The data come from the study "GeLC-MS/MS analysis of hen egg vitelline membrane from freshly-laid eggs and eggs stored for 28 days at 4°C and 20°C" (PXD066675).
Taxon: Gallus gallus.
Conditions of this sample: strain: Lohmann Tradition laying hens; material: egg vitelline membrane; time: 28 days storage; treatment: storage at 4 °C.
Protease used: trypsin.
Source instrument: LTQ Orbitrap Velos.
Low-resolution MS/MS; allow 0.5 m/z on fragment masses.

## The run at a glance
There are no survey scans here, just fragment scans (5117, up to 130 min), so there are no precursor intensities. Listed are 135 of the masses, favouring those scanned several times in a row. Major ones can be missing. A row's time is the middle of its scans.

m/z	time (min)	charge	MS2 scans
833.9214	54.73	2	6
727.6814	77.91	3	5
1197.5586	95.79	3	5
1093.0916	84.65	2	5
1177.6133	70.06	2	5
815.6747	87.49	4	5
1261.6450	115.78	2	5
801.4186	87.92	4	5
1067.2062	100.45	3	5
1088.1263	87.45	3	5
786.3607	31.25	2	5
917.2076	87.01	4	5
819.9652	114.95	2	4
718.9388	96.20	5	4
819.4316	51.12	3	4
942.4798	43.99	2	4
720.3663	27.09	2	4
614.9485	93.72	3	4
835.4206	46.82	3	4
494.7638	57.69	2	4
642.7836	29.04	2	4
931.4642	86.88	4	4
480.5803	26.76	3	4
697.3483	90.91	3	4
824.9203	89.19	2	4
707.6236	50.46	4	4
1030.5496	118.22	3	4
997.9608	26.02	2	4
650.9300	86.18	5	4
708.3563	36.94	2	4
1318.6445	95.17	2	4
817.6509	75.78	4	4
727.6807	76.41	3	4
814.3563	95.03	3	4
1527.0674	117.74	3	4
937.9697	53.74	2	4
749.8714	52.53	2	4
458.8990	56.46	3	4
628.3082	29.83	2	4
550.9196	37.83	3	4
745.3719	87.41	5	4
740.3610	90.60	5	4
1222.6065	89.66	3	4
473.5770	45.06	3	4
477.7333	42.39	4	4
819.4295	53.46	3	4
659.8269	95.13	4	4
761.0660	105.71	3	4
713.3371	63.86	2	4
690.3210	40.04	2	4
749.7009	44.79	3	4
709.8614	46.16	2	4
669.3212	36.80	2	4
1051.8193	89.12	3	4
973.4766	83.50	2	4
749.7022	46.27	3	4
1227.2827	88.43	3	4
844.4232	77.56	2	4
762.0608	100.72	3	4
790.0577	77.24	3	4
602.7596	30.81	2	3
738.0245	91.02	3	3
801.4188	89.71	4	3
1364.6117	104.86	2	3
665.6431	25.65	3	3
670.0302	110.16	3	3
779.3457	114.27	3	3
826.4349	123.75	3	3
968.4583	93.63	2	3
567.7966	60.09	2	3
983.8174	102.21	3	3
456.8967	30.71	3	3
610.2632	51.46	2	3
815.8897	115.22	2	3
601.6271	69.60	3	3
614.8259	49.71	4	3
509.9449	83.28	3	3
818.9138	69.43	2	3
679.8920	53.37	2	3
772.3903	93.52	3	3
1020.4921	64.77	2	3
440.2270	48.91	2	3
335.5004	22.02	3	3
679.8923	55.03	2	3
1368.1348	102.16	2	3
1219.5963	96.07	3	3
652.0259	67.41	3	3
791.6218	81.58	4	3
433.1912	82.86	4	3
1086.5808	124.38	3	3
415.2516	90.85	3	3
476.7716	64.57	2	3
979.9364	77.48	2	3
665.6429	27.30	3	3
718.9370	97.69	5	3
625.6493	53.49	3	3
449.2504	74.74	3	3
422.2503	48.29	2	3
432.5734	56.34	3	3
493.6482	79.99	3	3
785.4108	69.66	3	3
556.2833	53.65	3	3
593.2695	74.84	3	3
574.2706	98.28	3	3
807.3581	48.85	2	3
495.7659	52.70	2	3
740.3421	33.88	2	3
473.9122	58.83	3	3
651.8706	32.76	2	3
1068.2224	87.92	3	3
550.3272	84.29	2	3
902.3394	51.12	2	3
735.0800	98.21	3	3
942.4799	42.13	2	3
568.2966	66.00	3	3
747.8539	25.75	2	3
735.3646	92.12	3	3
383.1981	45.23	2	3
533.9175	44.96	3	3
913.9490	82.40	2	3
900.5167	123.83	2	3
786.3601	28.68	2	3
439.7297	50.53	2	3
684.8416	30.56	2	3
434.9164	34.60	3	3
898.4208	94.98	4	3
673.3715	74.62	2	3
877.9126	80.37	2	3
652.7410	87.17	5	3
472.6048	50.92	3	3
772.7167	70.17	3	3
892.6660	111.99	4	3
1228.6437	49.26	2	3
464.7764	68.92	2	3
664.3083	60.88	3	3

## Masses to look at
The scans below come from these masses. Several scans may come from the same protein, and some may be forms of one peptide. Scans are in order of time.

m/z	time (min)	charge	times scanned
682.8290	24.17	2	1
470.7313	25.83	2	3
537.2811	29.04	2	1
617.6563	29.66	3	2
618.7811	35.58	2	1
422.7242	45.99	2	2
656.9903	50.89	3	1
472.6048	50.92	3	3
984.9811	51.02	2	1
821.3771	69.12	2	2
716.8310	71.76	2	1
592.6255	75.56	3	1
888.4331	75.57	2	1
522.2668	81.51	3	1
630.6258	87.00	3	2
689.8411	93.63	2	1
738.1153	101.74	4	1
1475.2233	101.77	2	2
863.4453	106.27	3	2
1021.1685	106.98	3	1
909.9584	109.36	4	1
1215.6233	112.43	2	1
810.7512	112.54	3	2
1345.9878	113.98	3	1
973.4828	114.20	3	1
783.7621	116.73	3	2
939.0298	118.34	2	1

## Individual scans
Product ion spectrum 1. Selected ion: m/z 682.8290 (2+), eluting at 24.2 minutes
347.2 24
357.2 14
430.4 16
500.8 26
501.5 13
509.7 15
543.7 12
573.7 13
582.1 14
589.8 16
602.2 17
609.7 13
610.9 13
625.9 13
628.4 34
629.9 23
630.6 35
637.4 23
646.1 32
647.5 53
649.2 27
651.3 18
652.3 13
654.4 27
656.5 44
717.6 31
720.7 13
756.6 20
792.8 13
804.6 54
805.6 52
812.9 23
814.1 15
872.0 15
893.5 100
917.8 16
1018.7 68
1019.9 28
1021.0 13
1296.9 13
Fragment annotation: 630.6 [y5], 717.6 [y6], 804.6 [y7], 917.8 [y8], 1018.7 [y9], 347.2 [b2], 430.4 [b3-H2O], 1019.9 [y9 isotope]
Proposed peptide: WC[+57.0215]TISSPEEKK (very strong, 99%)
Source protein: Ovotransferrin (P02789)

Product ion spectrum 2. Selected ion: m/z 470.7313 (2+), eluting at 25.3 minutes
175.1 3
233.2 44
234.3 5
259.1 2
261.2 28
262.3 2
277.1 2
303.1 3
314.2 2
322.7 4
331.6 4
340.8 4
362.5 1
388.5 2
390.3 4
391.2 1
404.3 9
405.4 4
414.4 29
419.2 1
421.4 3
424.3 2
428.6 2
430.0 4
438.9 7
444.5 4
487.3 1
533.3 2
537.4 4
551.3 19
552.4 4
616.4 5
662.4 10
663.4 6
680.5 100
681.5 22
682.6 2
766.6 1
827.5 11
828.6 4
Fragment annotation: 175.1 [y1], 303.1 [y2], 404.3 [y3], 551.3 [y4], 680.5 [y5], 340.8 [y5 2+], 827.5 [y6], 414.4 [y6 2+], 261.2 [b2], 390.3 [b3], 537.4 [b4], 533.3 [y4-H2O], 662.4 [y5-H2O], 233.2 [a2], 391.2 [b3 isotope], 552.4 [y4 isotope], 681.5 [y5 isotope], 828.6 [y6 isotope]
Proposed peptide: LFEM[+15.9949]TQR (very strong, 99%)
Source protein: Clusterin (CLU, A0A8V0Y0J2)

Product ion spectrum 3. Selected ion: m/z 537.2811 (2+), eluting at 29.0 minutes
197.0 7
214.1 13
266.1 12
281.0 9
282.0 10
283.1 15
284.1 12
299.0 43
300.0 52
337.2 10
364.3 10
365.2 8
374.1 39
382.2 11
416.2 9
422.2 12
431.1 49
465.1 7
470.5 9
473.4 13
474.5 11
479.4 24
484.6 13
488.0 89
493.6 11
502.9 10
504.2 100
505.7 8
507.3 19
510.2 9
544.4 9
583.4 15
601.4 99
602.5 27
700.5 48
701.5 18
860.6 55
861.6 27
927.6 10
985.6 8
Fragment annotation: 544.4 [y4], 601.4 [y5], 700.5 [y6], 860.6 [y7], 488.0 [y8 2+], 214.1 [b2], 374.1 [b3], 473.4 [b4], 927.6 [b8], 266.1 [y2-H2O], 197.0 [b2-NH3], 431.1 [y3 or y7 2+], 602.5 [y5 isotope], 701.5 [y6 isotope], 861.6 [y7 isotope]
Proposed peptide: VNC[+57.0215]VGLFHK (very strong, 99%)
Source protein: Chicken beta-microseminoprotein-like 3 (A0A8M0FGD4)

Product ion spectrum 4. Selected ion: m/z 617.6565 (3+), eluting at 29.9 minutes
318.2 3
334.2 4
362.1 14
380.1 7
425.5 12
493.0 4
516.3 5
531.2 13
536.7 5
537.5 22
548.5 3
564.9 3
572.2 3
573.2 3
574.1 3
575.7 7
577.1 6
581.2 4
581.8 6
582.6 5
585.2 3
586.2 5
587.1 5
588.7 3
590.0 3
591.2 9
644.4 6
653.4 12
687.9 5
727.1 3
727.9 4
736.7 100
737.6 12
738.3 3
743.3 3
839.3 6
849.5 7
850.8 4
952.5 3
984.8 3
Fragment annotation: 516.3 [y4], 653.4 [y5], 849.5 [y7], 425.5 [y7 2+], 736.7 [y12 2+], 380.1 [b3], 362.1 [b3-H2O], 591.2 [b10-H2O 2+ or b10-NH3 2+]
Proposed peptide: ELHPFLQHPVHGFHR (very strong, 99%)
Source protein: Clusterin (CLU, A0A8V0Y0J2)

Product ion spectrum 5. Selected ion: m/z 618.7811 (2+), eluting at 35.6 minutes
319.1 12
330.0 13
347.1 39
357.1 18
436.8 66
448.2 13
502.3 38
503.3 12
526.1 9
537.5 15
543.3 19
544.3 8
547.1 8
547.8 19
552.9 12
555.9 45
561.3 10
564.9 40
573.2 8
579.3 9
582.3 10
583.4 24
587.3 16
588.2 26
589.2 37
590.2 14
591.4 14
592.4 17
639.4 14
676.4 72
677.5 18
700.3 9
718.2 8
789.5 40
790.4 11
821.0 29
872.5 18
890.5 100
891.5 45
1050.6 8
Compared with scan 1, this peptide measures about 128.10 Da lighter. The peaks in common include scan 1's b2. Shifted by that mass: that scan's y5 to 502.3 (y4 here), y6 to 589.2 (y5 here), y7 to 676.4 (y6 here), y8 to 789.5 (y7 here), y9 to 890.5 (y8 here).
Fragment annotation: 502.3 [y4], 589.2 [y5], 676.4 [y6], 789.5 [y7], 890.5 [y8], 1050.6 [y9], 347.1 [b2], 448.2 [b3], 561.3 [b4], 872.5 [y8-H2O], 543.3 [b4-H2O], 319.1 [a2], 503.3 [y4 isotope], 544.3 [b4-H2O isotope], 590.2 [y5 isotope], 677.5 [y6 isotope], 790.4 [y7 isotope], 891.5 [y8 isotope]
Proposed peptide: WC[+57.0215]TISSPEEK (very strong, 99%)
Source protein: Ovotransferrin (P02789)

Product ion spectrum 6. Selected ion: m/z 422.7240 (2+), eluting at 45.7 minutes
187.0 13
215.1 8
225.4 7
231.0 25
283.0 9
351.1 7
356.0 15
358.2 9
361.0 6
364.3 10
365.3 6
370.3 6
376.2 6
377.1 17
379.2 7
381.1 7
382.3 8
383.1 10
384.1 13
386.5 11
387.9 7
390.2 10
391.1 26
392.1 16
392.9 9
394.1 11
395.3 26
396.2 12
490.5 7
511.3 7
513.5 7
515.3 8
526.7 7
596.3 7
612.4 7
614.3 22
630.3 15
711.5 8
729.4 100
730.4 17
Fragment annotation: 231.0 [y2], 630.3 [y6], 215.1 [b2], 614.3 [b6], 729.4 [b7], 596.3 [b6-H2O], 711.5 [b7-H2O], 187.0 [a2], 730.4 [b7 isotope]
Proposed peptide: TIINATDP (strong, 90%)
Source protein: Metalloproteinase inhibitor 3 (TIMP3, P26652)

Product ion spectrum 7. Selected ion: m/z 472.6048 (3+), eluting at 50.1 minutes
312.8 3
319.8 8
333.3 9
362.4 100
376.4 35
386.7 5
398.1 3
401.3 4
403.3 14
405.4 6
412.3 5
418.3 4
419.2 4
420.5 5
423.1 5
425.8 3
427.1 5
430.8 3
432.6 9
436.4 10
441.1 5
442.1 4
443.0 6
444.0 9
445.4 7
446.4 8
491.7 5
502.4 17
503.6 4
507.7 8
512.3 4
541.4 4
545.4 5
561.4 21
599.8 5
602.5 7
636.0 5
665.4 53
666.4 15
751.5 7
Fragment annotation: 403.3 [y3], 502.4 [y4], 665.4 [y5], 333.3 [y5 2+], 602.5 [y9 2+], 541.4 [b4], 319.8 [b5 2+], 751.5 [b6], 376.4 [b6 2+], 507.7 [b8 2+], 503.6 [y4 isotope], 666.4 [y5 isotope]
Proposed peptide: VLRD[+57.0215]PIYVEVR (weak, 60%); else [+57.0215]-VLRDPIYVEVR (very weak, 15%); else anything else (very weak, 25%)
Same sequence; the site is what is uncertain.
Source protein: Zona pellucida glycoprotein 1 (ZP1, A0A8V0Z7G6), if the peptide is right

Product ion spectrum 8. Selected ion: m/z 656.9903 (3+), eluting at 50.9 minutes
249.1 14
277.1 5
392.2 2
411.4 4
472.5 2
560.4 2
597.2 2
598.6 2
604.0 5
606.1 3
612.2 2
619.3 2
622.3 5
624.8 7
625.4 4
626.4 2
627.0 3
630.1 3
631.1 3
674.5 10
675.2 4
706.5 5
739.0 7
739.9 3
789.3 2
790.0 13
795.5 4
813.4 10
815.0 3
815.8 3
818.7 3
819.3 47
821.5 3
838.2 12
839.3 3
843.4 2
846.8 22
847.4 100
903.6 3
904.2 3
Fragment annotation: 706.5 [y6], 821.5 [y7], 560.4 [y10 2+], 624.8 [y11 2+], 674.5 [y12 2+], 739.0 [y13 2+], 846.8 [y15 2+], 392.2 [b3], 622.3 [b5], 249.1 [a2], 838.2 [y15-H2O 2+ or b15 2+]
Proposed peptide: YIDTEVENAIN[+0.9840]GVKQM[+15.9949]K (strong, 95%)
Source protein: Clusterin (CLU, A0A8V0Y0J2)

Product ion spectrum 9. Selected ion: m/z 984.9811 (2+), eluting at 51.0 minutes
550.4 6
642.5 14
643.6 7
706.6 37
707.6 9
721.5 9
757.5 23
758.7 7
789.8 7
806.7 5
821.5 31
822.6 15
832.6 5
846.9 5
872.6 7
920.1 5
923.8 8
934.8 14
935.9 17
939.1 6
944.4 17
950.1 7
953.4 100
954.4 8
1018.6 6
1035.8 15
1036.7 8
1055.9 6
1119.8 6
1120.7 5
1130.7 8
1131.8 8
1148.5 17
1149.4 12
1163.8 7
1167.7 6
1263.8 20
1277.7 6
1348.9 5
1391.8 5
Fragment annotation: 550.4 [y4], 706.6 [y6], 821.5 [y7], 934.8 [y8], 1119.8 [y10], 789.8 [y14 2+], 721.5 [b6], 1035.8 [b9], 1148.5 [b10], 1263.8 [b11], 832.6 [b7-H2O], 1018.6 [b9-NH3], 1130.7 [b10-H2O], 1131.8 [b10-NH3], 1391.8 [a13], 707.6 [y6 isotope], 1036.7 [b9 isotope], 1149.4 [b10 isotope]
Proposed peptide: YIDTEVENAIN[+0.9840]GVKQM[+15.9949]K (strong, 95%)
Source protein: Clusterin (CLU, A0A8V0Y0J2)

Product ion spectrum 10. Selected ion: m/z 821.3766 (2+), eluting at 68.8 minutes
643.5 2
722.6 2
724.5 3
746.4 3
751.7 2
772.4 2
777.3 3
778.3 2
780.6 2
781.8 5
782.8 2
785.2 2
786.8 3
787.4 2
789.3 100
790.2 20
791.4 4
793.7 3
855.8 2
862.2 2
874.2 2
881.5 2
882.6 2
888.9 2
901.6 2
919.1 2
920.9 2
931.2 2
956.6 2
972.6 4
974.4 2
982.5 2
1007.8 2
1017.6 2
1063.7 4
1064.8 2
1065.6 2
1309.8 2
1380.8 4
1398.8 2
Fragment annotation: 1063.7 [y9], 1398.8 [b12], 881.5 [b7-H2O], 1064.8 [y9 isotope]
Proposed peptide: M[+15.9949]NAM[+15.9949]VC[+57.0215]C[+57.0215]SLVSIPK (strong, 90%)
Source protein: Chicken beta-microseminoprotein-like 3 (A0A8M0FGD4)

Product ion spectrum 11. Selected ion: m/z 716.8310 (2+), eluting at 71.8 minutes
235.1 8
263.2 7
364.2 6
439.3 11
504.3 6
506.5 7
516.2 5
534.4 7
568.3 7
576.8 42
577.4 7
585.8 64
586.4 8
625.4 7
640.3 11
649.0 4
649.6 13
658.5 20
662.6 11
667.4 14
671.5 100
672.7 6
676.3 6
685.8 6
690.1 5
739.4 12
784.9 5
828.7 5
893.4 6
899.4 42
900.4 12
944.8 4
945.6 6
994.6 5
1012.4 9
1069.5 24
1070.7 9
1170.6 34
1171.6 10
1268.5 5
Fragment annotation: 439.3 [y3], 625.4 [y4], 739.4 [y5], 899.4 [y6], 1012.4 [y7], 1069.5 [y8], 1170.6 [y9], 585.8 [y9 2+], 667.4 [y10 2+], 263.2 [b2], 364.2 [b3], 534.4 [b5], 576.8 [y9-H2O 2+], 658.5 [y10-H2O 2+], 516.2 [b5-H2O], 676.3 [b6-H2O], 1268.5 [b10-H2O], 235.1 [a2], 900.4 [y6 isotope], 1070.7 [y8 isotope], 1171.6 [y9 isotope]
Proposed peptide: VYTGLC[+57.0215]NWYEK (very strong, 99%)
Source protein: Metalloproteinase inhibitor 3 (TIMP3, P26652)

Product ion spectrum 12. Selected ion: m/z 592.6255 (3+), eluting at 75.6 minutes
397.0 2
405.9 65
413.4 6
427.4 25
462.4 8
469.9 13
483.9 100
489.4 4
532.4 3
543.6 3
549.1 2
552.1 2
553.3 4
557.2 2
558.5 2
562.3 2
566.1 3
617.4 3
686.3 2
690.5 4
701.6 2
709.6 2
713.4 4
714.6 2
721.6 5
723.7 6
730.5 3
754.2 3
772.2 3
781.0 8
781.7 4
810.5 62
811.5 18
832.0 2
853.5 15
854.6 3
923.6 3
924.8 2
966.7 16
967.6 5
Fragment annotation: 553.3 [y5], 713.4 [y6], 810.5 [y7], 405.9 [y7 2+], 923.6 [y8], 462.4 [y8 2+], 754.2 [y12 2+], 690.5 [b5], 853.5 [b6], 427.4 [b6 2+], 966.7 [b7], 483.9 [b7 2+], 532.4 [b8 2+], 721.6 [b11 2+], 772.2 [b12 2+], 714.6 [y6 isotope], 811.5 [y7 isotope], 854.6 [b6 isotope], 967.6 [b7 isotope]
Proposed peptide: IRPC[+57.0215]YYLPC[+57.0215]FATSK (very strong, 99%)
Source protein: Metalloproteinase inhibitor 3 (TIMP3, P26652)

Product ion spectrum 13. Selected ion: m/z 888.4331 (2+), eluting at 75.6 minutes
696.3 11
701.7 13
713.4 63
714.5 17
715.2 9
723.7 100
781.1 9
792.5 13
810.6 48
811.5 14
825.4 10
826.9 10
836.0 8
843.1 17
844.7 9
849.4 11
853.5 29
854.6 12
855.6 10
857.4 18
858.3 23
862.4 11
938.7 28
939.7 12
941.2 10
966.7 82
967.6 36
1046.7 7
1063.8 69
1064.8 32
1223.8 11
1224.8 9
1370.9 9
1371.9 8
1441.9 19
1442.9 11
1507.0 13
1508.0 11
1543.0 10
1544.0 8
The same neutral mass as scan 12, in a different charge state and at about the same time. The peaks in common include that scan's b6, b7, y6 and y7.
Fragment annotation: 713.4 [y6], 810.6 [y7], 1507.0 [y12], 853.5 [b6], 966.7 [b7], 1063.8 [b8], 1223.8 [b9], 1370.9 [b10], 1441.9 [b11], 1543.0 [b12], 792.5 [y7-H2O], 1046.7 [b8-NH3], 714.5 [y6 isotope], 811.5 [y7 isotope], 854.6 [b6 isotope], 967.6 [b7 isotope], 1064.8 [b8 isotope], 1224.8 [b9 isotope], 1371.9 [b10 isotope], 1442.9 [b11 isotope], 1508.0 [y12 isotope], 1544.0 [b12 isotope]
Proposed peptide: IRPC[+57.0215]YYLPC[+57.0215]FATSK (very strong, 99%)
Source protein: Metalloproteinase inhibitor 3 (TIMP3, P26652)

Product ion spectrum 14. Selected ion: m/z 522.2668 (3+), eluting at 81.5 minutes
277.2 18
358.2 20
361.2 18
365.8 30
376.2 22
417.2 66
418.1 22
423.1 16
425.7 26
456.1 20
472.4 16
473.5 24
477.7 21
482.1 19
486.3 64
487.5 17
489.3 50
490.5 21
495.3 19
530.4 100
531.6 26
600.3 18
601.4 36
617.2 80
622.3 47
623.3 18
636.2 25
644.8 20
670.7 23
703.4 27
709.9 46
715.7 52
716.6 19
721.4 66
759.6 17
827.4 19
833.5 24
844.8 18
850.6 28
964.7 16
Against scan 9, this peptide measures about 404.17 Da lighter. The peaks in common include that scan's b6. Shifted by that mass: that scan's y7 to 417.2 (y4 here), y8 to 530.4 (y5 here).
Fragment annotation: 417.2 [y4], 530.4 [y5], 601.4 [y6], 358.2 [y7 2+], 423.1 [y8 2+], 472.4 [y9 2+], 644.8 [y12 2+], 277.2 [b2], 622.3 [b5], 721.4 [b6], 425.7 [b7 2+], 709.9 [b13 2+], 827.4 [y8-NH3], 703.4 [b6-H2O], 418.1 [y4 isotope], 623.3 [b5 isotope]
Proposed peptide: YIDTEVENAINGVK (very strong, 99%)
Source protein: Clusterin (CLU, A0A8V0Y0J2)

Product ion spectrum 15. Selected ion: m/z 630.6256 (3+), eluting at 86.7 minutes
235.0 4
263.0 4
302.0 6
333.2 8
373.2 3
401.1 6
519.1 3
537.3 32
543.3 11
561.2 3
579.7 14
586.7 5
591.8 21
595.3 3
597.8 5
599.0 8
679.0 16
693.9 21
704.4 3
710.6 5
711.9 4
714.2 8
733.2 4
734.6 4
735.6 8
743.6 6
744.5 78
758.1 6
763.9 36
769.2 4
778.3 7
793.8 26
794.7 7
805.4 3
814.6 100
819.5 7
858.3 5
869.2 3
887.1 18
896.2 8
Fragment annotation: 733.2 [y5], 599.0 [y8 2+], 679.0 [y9 2+], 735.6 [y10 2+], 763.9 [y11 2+], 814.6 [y12 2+], 543.3 [y12 3+], 263.0 [b2], 579.7 [b9 2+], 858.3 [b13 2+], 887.1 [y13-H2O 2+], 591.8 [y13-H2O 3+]
Proposed peptide: VYTGLC[+57.0215]NWYEKWDR (very strong, 99%)
Source protein: Metalloproteinase inhibitor 3 (TIMP3, P26652)

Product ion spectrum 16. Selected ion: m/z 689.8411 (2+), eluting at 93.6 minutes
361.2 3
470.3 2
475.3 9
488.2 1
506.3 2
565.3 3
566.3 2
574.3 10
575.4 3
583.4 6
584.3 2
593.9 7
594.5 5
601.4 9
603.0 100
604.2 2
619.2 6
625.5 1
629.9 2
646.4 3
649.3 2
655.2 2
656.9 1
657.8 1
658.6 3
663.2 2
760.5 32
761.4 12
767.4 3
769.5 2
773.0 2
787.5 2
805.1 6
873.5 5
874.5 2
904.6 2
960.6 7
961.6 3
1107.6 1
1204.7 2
Fragment annotation: 361.2 [y3], 475.3 [y4], 574.3 [y5], 760.5 [y6], 873.5 [y7], 960.6 [y8], 603.0 [y10 2+], 646.4 [y11 2+], 506.3 [b5], 619.2 [b6], 593.9 [y10-H2O 2+], 488.2 [b5-H2O], 601.4 [b6-H2O], 787.5 [b7-H2O], 575.4 [y5 isotope], 761.4 [y6 isotope], 874.5 [y7 isotope], 961.6 [y8 isotope]
Proposed peptide: SSPFSIWVNGER (very strong, 99%)
Source protein: Clusterin (CLU, A0A8V0Y0J2)

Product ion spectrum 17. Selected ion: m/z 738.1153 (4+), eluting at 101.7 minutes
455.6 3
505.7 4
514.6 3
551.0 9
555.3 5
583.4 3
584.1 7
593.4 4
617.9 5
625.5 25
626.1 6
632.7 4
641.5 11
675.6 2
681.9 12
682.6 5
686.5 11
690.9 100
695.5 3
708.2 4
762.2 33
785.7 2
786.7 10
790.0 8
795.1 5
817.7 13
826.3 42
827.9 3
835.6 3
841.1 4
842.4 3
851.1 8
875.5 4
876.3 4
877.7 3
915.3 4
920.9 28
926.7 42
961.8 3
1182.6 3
Fragment annotation: 583.4 [y5], 625.5 [y11 2+], 681.9 [y12 2+], 762.2 [y13 2+], 826.3 [y14 2+], 875.5 [y15 2+], 641.5 [y17 3+], 786.7 [y21 3+], 1182.6 [b11-H2O], 920.9 [y24-H2O 3+ or y24-NH3 3+]
Proposed peptide: ATPC[+57.0215]YYGNTATVQC[+57.0215]LPEGHFVLVVPR (strong, 90%)
Source protein: Zona pellucida glycoprotein 1 (ZP1, A0A8V0Z7G6)

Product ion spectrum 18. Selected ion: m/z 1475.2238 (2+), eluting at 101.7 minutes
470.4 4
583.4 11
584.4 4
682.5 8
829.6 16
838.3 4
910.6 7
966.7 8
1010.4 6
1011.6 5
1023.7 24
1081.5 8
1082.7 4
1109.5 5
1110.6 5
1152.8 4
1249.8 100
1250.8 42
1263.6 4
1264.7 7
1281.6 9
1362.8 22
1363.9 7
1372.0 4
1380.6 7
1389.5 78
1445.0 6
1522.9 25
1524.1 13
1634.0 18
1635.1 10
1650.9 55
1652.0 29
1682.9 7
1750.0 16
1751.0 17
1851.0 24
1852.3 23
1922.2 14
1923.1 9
Fragment annotation: 470.4 [y4], 583.4 [y5], 682.5 [y6], 829.6 [y7], 966.7 [y8], 1023.7 [y9], 1152.8 [y10], 1249.8 [y11], 1362.8 [y12], 1522.9 [y13], 1650.9 [y14], 1750.0 [y15], 1851.0 [y16], 1922.2 [y17], 1389.5 [y24 2+], 1634.0 [y14-NH3], 910.6 [b8-NH3], 1010.4 [b9-H2O], 1081.5 [b10-H2O], 1281.6 [b12-H2O], 1682.9 [b15-H2O], 584.4 [y5 isotope], 1082.7 [b10-H2O isotope], 1250.8 [y11 isotope], 1363.9 [y12 isotope], 1635.1 [y14-NH3 isotope], 1652.0 [y14 isotope], 1751.0 [y15 isotope], 1923.1 [y17 isotope]
Proposed peptide: ATPC[+57.0215]YYGNTATVQC[+57.0215]LPEGHFVLVVPR (very strong, 99%)
Source protein: Zona pellucida glycoprotein 1 (ZP1, A0A8V0Z7G6)

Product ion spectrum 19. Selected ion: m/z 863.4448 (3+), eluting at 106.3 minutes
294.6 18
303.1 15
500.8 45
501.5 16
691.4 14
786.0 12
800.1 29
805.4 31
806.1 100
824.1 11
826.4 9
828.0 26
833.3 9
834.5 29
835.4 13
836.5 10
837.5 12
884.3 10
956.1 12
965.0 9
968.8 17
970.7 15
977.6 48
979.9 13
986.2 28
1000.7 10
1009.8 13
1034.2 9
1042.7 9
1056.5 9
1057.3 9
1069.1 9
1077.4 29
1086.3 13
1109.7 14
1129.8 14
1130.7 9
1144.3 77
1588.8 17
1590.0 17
Fragment annotation: 303.1 [y2], 294.6 [y4 2+], 1000.7 [y8], 500.8 [y8 2+], 805.4 [b7], 1588.8 [b14], 786.0 [y13 2+ or b14-H2O 2+], 1590.0 [b14 isotope]
Proposed peptide: SSPFSIWVNGERIDALLDREQR (weak, 60%); else anything else (weak, 40%)
Source protein: Clusterin (CLU, A0A8V0Y0J2), if the peptide is right

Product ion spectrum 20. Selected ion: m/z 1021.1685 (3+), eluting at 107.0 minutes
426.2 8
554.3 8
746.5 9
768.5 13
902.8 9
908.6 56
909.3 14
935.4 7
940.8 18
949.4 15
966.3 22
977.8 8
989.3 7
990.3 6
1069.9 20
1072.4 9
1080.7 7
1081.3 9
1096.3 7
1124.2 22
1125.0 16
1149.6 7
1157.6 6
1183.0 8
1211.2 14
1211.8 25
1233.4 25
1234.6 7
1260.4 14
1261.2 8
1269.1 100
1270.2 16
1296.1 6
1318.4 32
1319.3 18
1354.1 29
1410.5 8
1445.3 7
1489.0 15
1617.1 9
Fragment annotation: 746.5 [y12 2+], 908.6 [y15 2+], 966.3 [y16 2+], 1080.7 [y18 2+], 1124.2 [y19 2+], 1211.2 [y20 2+], 1269.1 [y21 2+], 1318.4 [y22 2+], 1354.1 [y23 2+], 902.8 [y23 3+], 1410.5 [y24 2+], 940.8 [y24 3+], 989.3 [y8-H2O]
Proposed peptide: EILAVDC[+71.0371]SQTDPVQSQLREQFEDALR (weak, 40%); else anything else (weak, 60%)
Source protein: Clusterin (CLU, A0A8V0Y0J2), if the peptide is right

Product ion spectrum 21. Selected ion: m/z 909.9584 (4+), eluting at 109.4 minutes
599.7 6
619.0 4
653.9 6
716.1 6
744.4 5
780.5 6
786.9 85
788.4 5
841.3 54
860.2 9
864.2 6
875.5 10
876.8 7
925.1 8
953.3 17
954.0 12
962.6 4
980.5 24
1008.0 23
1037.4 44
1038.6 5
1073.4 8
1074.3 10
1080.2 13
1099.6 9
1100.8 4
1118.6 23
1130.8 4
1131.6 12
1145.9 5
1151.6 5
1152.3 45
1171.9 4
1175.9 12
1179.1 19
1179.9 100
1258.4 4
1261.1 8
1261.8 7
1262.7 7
Fragment annotation: 875.5 [y7], 980.5 [y16 2+], 653.9 [y16 3+], 1037.4 [y17 2+], 1073.4 [y18 2+], 1130.8 [y19 2+], 1179.1 [y20 2+], 786.9 [y20 3+], 1261.1 [y21 2+], 841.3 [y21 3+], 953.3 [y24 3+], 954.0 [b25 3+]
Proposed peptide: IATDESYSSYYPDADYPLVKVLRDPIYVEVR (strong, 90%)
Source protein: Zona pellucida glycoprotein 1 (ZP1, A0A8V0Z7G6)

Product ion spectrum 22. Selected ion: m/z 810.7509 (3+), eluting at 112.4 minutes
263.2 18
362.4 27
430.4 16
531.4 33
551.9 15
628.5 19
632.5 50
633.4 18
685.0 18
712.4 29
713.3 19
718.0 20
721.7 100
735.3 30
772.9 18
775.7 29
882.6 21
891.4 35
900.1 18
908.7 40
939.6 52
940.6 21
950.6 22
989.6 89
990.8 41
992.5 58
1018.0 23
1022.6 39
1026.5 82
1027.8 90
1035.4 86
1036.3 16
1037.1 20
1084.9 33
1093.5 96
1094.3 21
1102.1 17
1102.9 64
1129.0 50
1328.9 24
Fragment annotation: 430.4 [y4], 531.4 [y5], 632.5 [y6], 882.6 [y8], 939.6 [y9], 1102.9 [y10], 551.9 [y10 2+], 721.7 [y13 2+], 1035.4 [y19 2+], 1084.9 [y20 2+], 263.2 [b2], 362.4 [b3], 989.6 [b9], 1328.9 [b12], 900.1 [b16 2+], 950.6 [b17 2+], 1093.5 [b20 2+], 1129.0 [b21 2+], 1027.8 [b19-H2O 2+], 633.4 [y6 isotope], 940.6 [y9 isotope], 990.8 [b9 isotope]
Proposed peptide: YVVPSC[+57.0215]LGLPLEYGSYTTALAR (strong, 90%)
Source protein: Vitellogenin-2 (VTG2, P02845)

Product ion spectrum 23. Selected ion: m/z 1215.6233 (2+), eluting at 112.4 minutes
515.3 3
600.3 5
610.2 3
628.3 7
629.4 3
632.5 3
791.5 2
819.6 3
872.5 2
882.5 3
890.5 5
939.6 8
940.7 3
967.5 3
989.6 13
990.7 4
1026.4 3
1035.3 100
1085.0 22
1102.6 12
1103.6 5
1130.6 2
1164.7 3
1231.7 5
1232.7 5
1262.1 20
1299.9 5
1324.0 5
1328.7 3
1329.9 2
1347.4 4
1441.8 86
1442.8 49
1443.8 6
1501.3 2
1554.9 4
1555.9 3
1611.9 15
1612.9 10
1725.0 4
Same neutral mass as scan 22, in a different charge state and at about the same time. Recurring here: that scan's b9, b12, y6, y8, y9, y10, y19 2+ and y20 2+.
Fragment annotation: 632.5 [y6], 882.5 [y8], 939.6 [y9], 1102.6 [y10], 1231.7 [y11], 1441.8 [y13], 1554.9 [y14], 1611.9 [y15], 1725.0 [y16], 1035.3 [y19 2+], 1085.0 [y20 2+], 819.6 [b7], 989.6 [b9], 1328.7 [b12], 791.5 [a7], 940.7 [y9 isotope], 990.7 [b9 isotope], 1103.6 [y10 isotope], 1329.9 [b12 isotope], 1442.8 [y13 isotope], 1555.9 [y14 isotope], 1612.9 [y15 isotope]
Proposed peptide: YVVPSC[+57.0215]LGLPLEYGSYTTALAR (very strong, 99%)
Source protein: Vitellogenin-2 (VTG2, P02845)

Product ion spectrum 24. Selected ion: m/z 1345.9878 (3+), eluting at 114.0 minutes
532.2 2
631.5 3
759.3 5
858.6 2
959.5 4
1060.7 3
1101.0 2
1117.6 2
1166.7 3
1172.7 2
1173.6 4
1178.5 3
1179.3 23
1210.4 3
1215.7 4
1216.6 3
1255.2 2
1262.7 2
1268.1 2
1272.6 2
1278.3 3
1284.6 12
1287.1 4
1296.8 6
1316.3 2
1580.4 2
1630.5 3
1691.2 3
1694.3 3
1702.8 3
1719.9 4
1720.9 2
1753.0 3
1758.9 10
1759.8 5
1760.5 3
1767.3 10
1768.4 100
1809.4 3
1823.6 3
Fragment annotation: 532.2 [y4], 631.5 [y5], 759.3 [y6], 858.6 [y7], 959.5 [y8], 1060.7 [y9], 1117.6 [y10], 1691.2 [y30 2+], 1768.4 [y32 2+], 1179.3 [y32 3+], 1284.6 [y35 3+], 1753.0 [b33 2+], 1809.4 [b34 2+], 1823.6 [y33-H2O 2+]
Proposed peptide: LASTQPGCQPTQTTDAFVLFHFPVTQCGTTVQVIEDR (strong, 90%)
Source protein: Zona pellucida glycoprotein 1 (ZP1, A0A8V0Z7G6)

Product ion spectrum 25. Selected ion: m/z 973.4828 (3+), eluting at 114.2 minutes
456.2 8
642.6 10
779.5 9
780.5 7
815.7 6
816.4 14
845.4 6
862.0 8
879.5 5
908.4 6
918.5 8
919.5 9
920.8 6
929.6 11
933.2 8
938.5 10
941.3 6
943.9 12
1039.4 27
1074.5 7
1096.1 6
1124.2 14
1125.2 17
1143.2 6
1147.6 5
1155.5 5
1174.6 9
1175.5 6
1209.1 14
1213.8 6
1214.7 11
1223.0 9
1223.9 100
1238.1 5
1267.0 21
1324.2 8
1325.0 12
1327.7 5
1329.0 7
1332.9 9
Fragment annotation: 642.6 [y5], 779.5 [y6], 1213.8 [y10], 1327.7 [y11], 908.4 [y16 2+], 1039.4 [y18 2+], 1124.2 [y20 2+], 1174.6 [y21 2+], 1267.0 [y23 2+], 929.6 [a10], 456.2 [y4 or b5-H2O], 1223.0 [y22 2+ or b23-H2O 2+], 1324.2 [y24 2+ or b25 2+]
Proposed peptide: TGLDSPTGLDFSDITANSFTVHWIAPR (strong, 90%)
Source protein: Fibronectin (FN1, P11722)

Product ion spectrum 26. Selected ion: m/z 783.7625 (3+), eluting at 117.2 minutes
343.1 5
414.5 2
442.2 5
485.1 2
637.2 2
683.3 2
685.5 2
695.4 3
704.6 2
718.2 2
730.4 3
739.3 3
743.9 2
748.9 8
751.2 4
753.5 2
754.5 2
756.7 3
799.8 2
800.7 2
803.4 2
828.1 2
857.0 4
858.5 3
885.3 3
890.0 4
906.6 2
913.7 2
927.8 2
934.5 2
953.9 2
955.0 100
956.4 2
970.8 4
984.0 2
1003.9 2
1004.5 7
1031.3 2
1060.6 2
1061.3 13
Fragment annotation: 1031.3 [y8], 743.9 [y12 2+], 955.0 [y17 2+], 343.1 [b3], 442.2 [b4], 695.4 [b7]
Proposed peptide: TQLVPVGPATLQLPFPSHYQR (strong, 90%)
Source protein: Zona pellucida glycoprotein 1 (ZP1, A0A8V0Z7G6)

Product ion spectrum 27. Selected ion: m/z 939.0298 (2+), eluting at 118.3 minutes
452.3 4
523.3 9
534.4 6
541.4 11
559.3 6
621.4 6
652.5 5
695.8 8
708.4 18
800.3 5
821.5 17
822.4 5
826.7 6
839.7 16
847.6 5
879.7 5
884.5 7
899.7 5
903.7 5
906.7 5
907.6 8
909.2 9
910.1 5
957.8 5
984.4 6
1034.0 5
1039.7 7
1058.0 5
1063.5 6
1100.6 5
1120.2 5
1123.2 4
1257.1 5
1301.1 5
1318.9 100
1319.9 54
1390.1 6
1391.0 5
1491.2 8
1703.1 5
Fragment annotation: 534.4 [y4], 621.4 [y5], 708.4 [y6], 821.5 [y7], 1318.9 [y12], 1390.1 [y13], 695.8 [y13 2+], 559.3 [b5], 957.8 [b9], 1703.1 [b16], 903.7 [y8-NH3], 541.4 [b5-H2O], 826.7 [b8-H2O], 1491.2 [y14 or b14], 822.4 [y7 isotope], 1319.9 [y12 isotope], 1391.0 [y13 isotope]
Proposed peptide: VTWTAPTSIVLSSFLVR (very strong, 99%)
Source protein: Fibronectin (FN1, P11722)

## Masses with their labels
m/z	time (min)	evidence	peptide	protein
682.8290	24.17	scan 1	WC[+57.0215]TISSPEEKK	Ovotransferrin (P02789)
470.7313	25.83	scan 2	LFEM[+15.9949]TQR	CLU
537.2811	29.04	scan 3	VNC[+57.0215]VGLFHK	Chicken beta-microseminoprotein-like 3 (A0A8M0FGD4)
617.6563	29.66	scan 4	ELHPFLQHPVHGFHR	CLU
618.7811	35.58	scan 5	WC[+57.0215]TISSPEEK	Ovotransferrin (P02789)
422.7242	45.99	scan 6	TIINATDP	TIMP3
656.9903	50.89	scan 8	YIDTEVENAIN[+0.9840]GVKQM[+15.9949]K	CLU
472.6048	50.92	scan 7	VLRD[+57.0215]PIYVEVR (uncertain)	ZP1, if the peptide is right
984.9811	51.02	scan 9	YIDTEVENAIN[+0.9840]GVKQM[+15.9949]K	CLU
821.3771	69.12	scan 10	M[+15.9949]NAM[+15.9949]VC[+57.0215]C[+57.0215]SLVSIPK	Chicken beta-microseminoprotein-like 3 (A0A8M0FGD4)
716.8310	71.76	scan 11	VYTGLC[+57.0215]NWYEK	TIMP3
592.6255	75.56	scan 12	IRPC[+57.0215]YYLPC[+57.0215]FATSK	TIMP3
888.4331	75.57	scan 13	IRPC[+57.0215]YYLPC[+57.0215]FATSK	TIMP3
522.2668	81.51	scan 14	YIDTEVENAINGVK	CLU
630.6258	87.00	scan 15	VYTGLC[+57.0215]NWYEKWDR	TIMP3
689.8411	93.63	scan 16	SSPFSIWVNGER	CLU
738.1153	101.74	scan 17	ATPC[+57.0215]YYGNTATVQC[+57.0215]LPEGHFVLVVPR	ZP1
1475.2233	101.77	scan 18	ATPC[+57.0215]YYGNTATVQC[+57.0215]LPEGHFVLVVPR	ZP1
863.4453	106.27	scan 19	SSPFSIWVNGERIDALLDREQR (uncertain)	CLU, if the peptide is right
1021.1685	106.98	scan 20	EILAVDC[+71.0371]SQTDPVQSQLREQFEDALR (only a guess)	CLU, if the peptide is right
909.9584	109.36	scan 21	IATDESYSSYYPDADYPLVKVLRDPIYVEVR	ZP1
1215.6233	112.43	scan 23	YVVPSC[+57.0215]LGLPLEYGSYTTALAR	VTG2
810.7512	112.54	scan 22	YVVPSC[+57.0215]LGLPLEYGSYTTALAR	VTG2
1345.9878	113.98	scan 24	LASTQPGCQPTQTTDAFVLFHFPVTQCGTTVQVIEDR	ZP1
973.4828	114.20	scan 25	TGLDSPTGLDFSDITANSFTVHWIAPR	FN1
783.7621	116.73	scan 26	TQLVPVGPATLQLPFPSHYQR	ZP1
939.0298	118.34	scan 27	VTWTAPTSIVLSSFLVR	FN1

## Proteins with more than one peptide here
- Scans 1 and 5: 2 peptides of Ovotransferrin (P02789). These scans cover residues 28-38 of its 705 residues.
- Scans 2, 4, 8, 9, 14 and 16: 5 peptides of Clusterin (CLU, A0A8V0Y0J2). These scans cover residues 92-108, 198-209 and 287-308 of its 503 residues. Scans 19 and 20 may belong here too.
- Scans 3 and 10: 2 peptides of Chicken beta-microseminoprotein-like 3 (A0A8M0FGD4). These scans cover residues 37-50 and 55-63 of its 87 residues.
- Scans 6, 11, 12, 13 and 15: 4 peptides of Metalloproteinase inhibitor 3 (TIMP3, P26652). These scans cover residues 114-127, 148-161 and 205-212 of its 212 residues.
- Scans 17, 18, 21, 24 and 26: 4 peptides of Zona pellucida glycoprotein 1 (ZP1, A0A8V0Z7G6). These scans cover residues 679-704, 718-754, 822-852 and 898-918 of its 1100 residues. Scan 7 may belong here too.
- Scans 25 and 27: 2 peptides of Fibronectin (FN1, P11722). These scans cover residues 1380-1396 and 1451-1477 of its 2483 residues.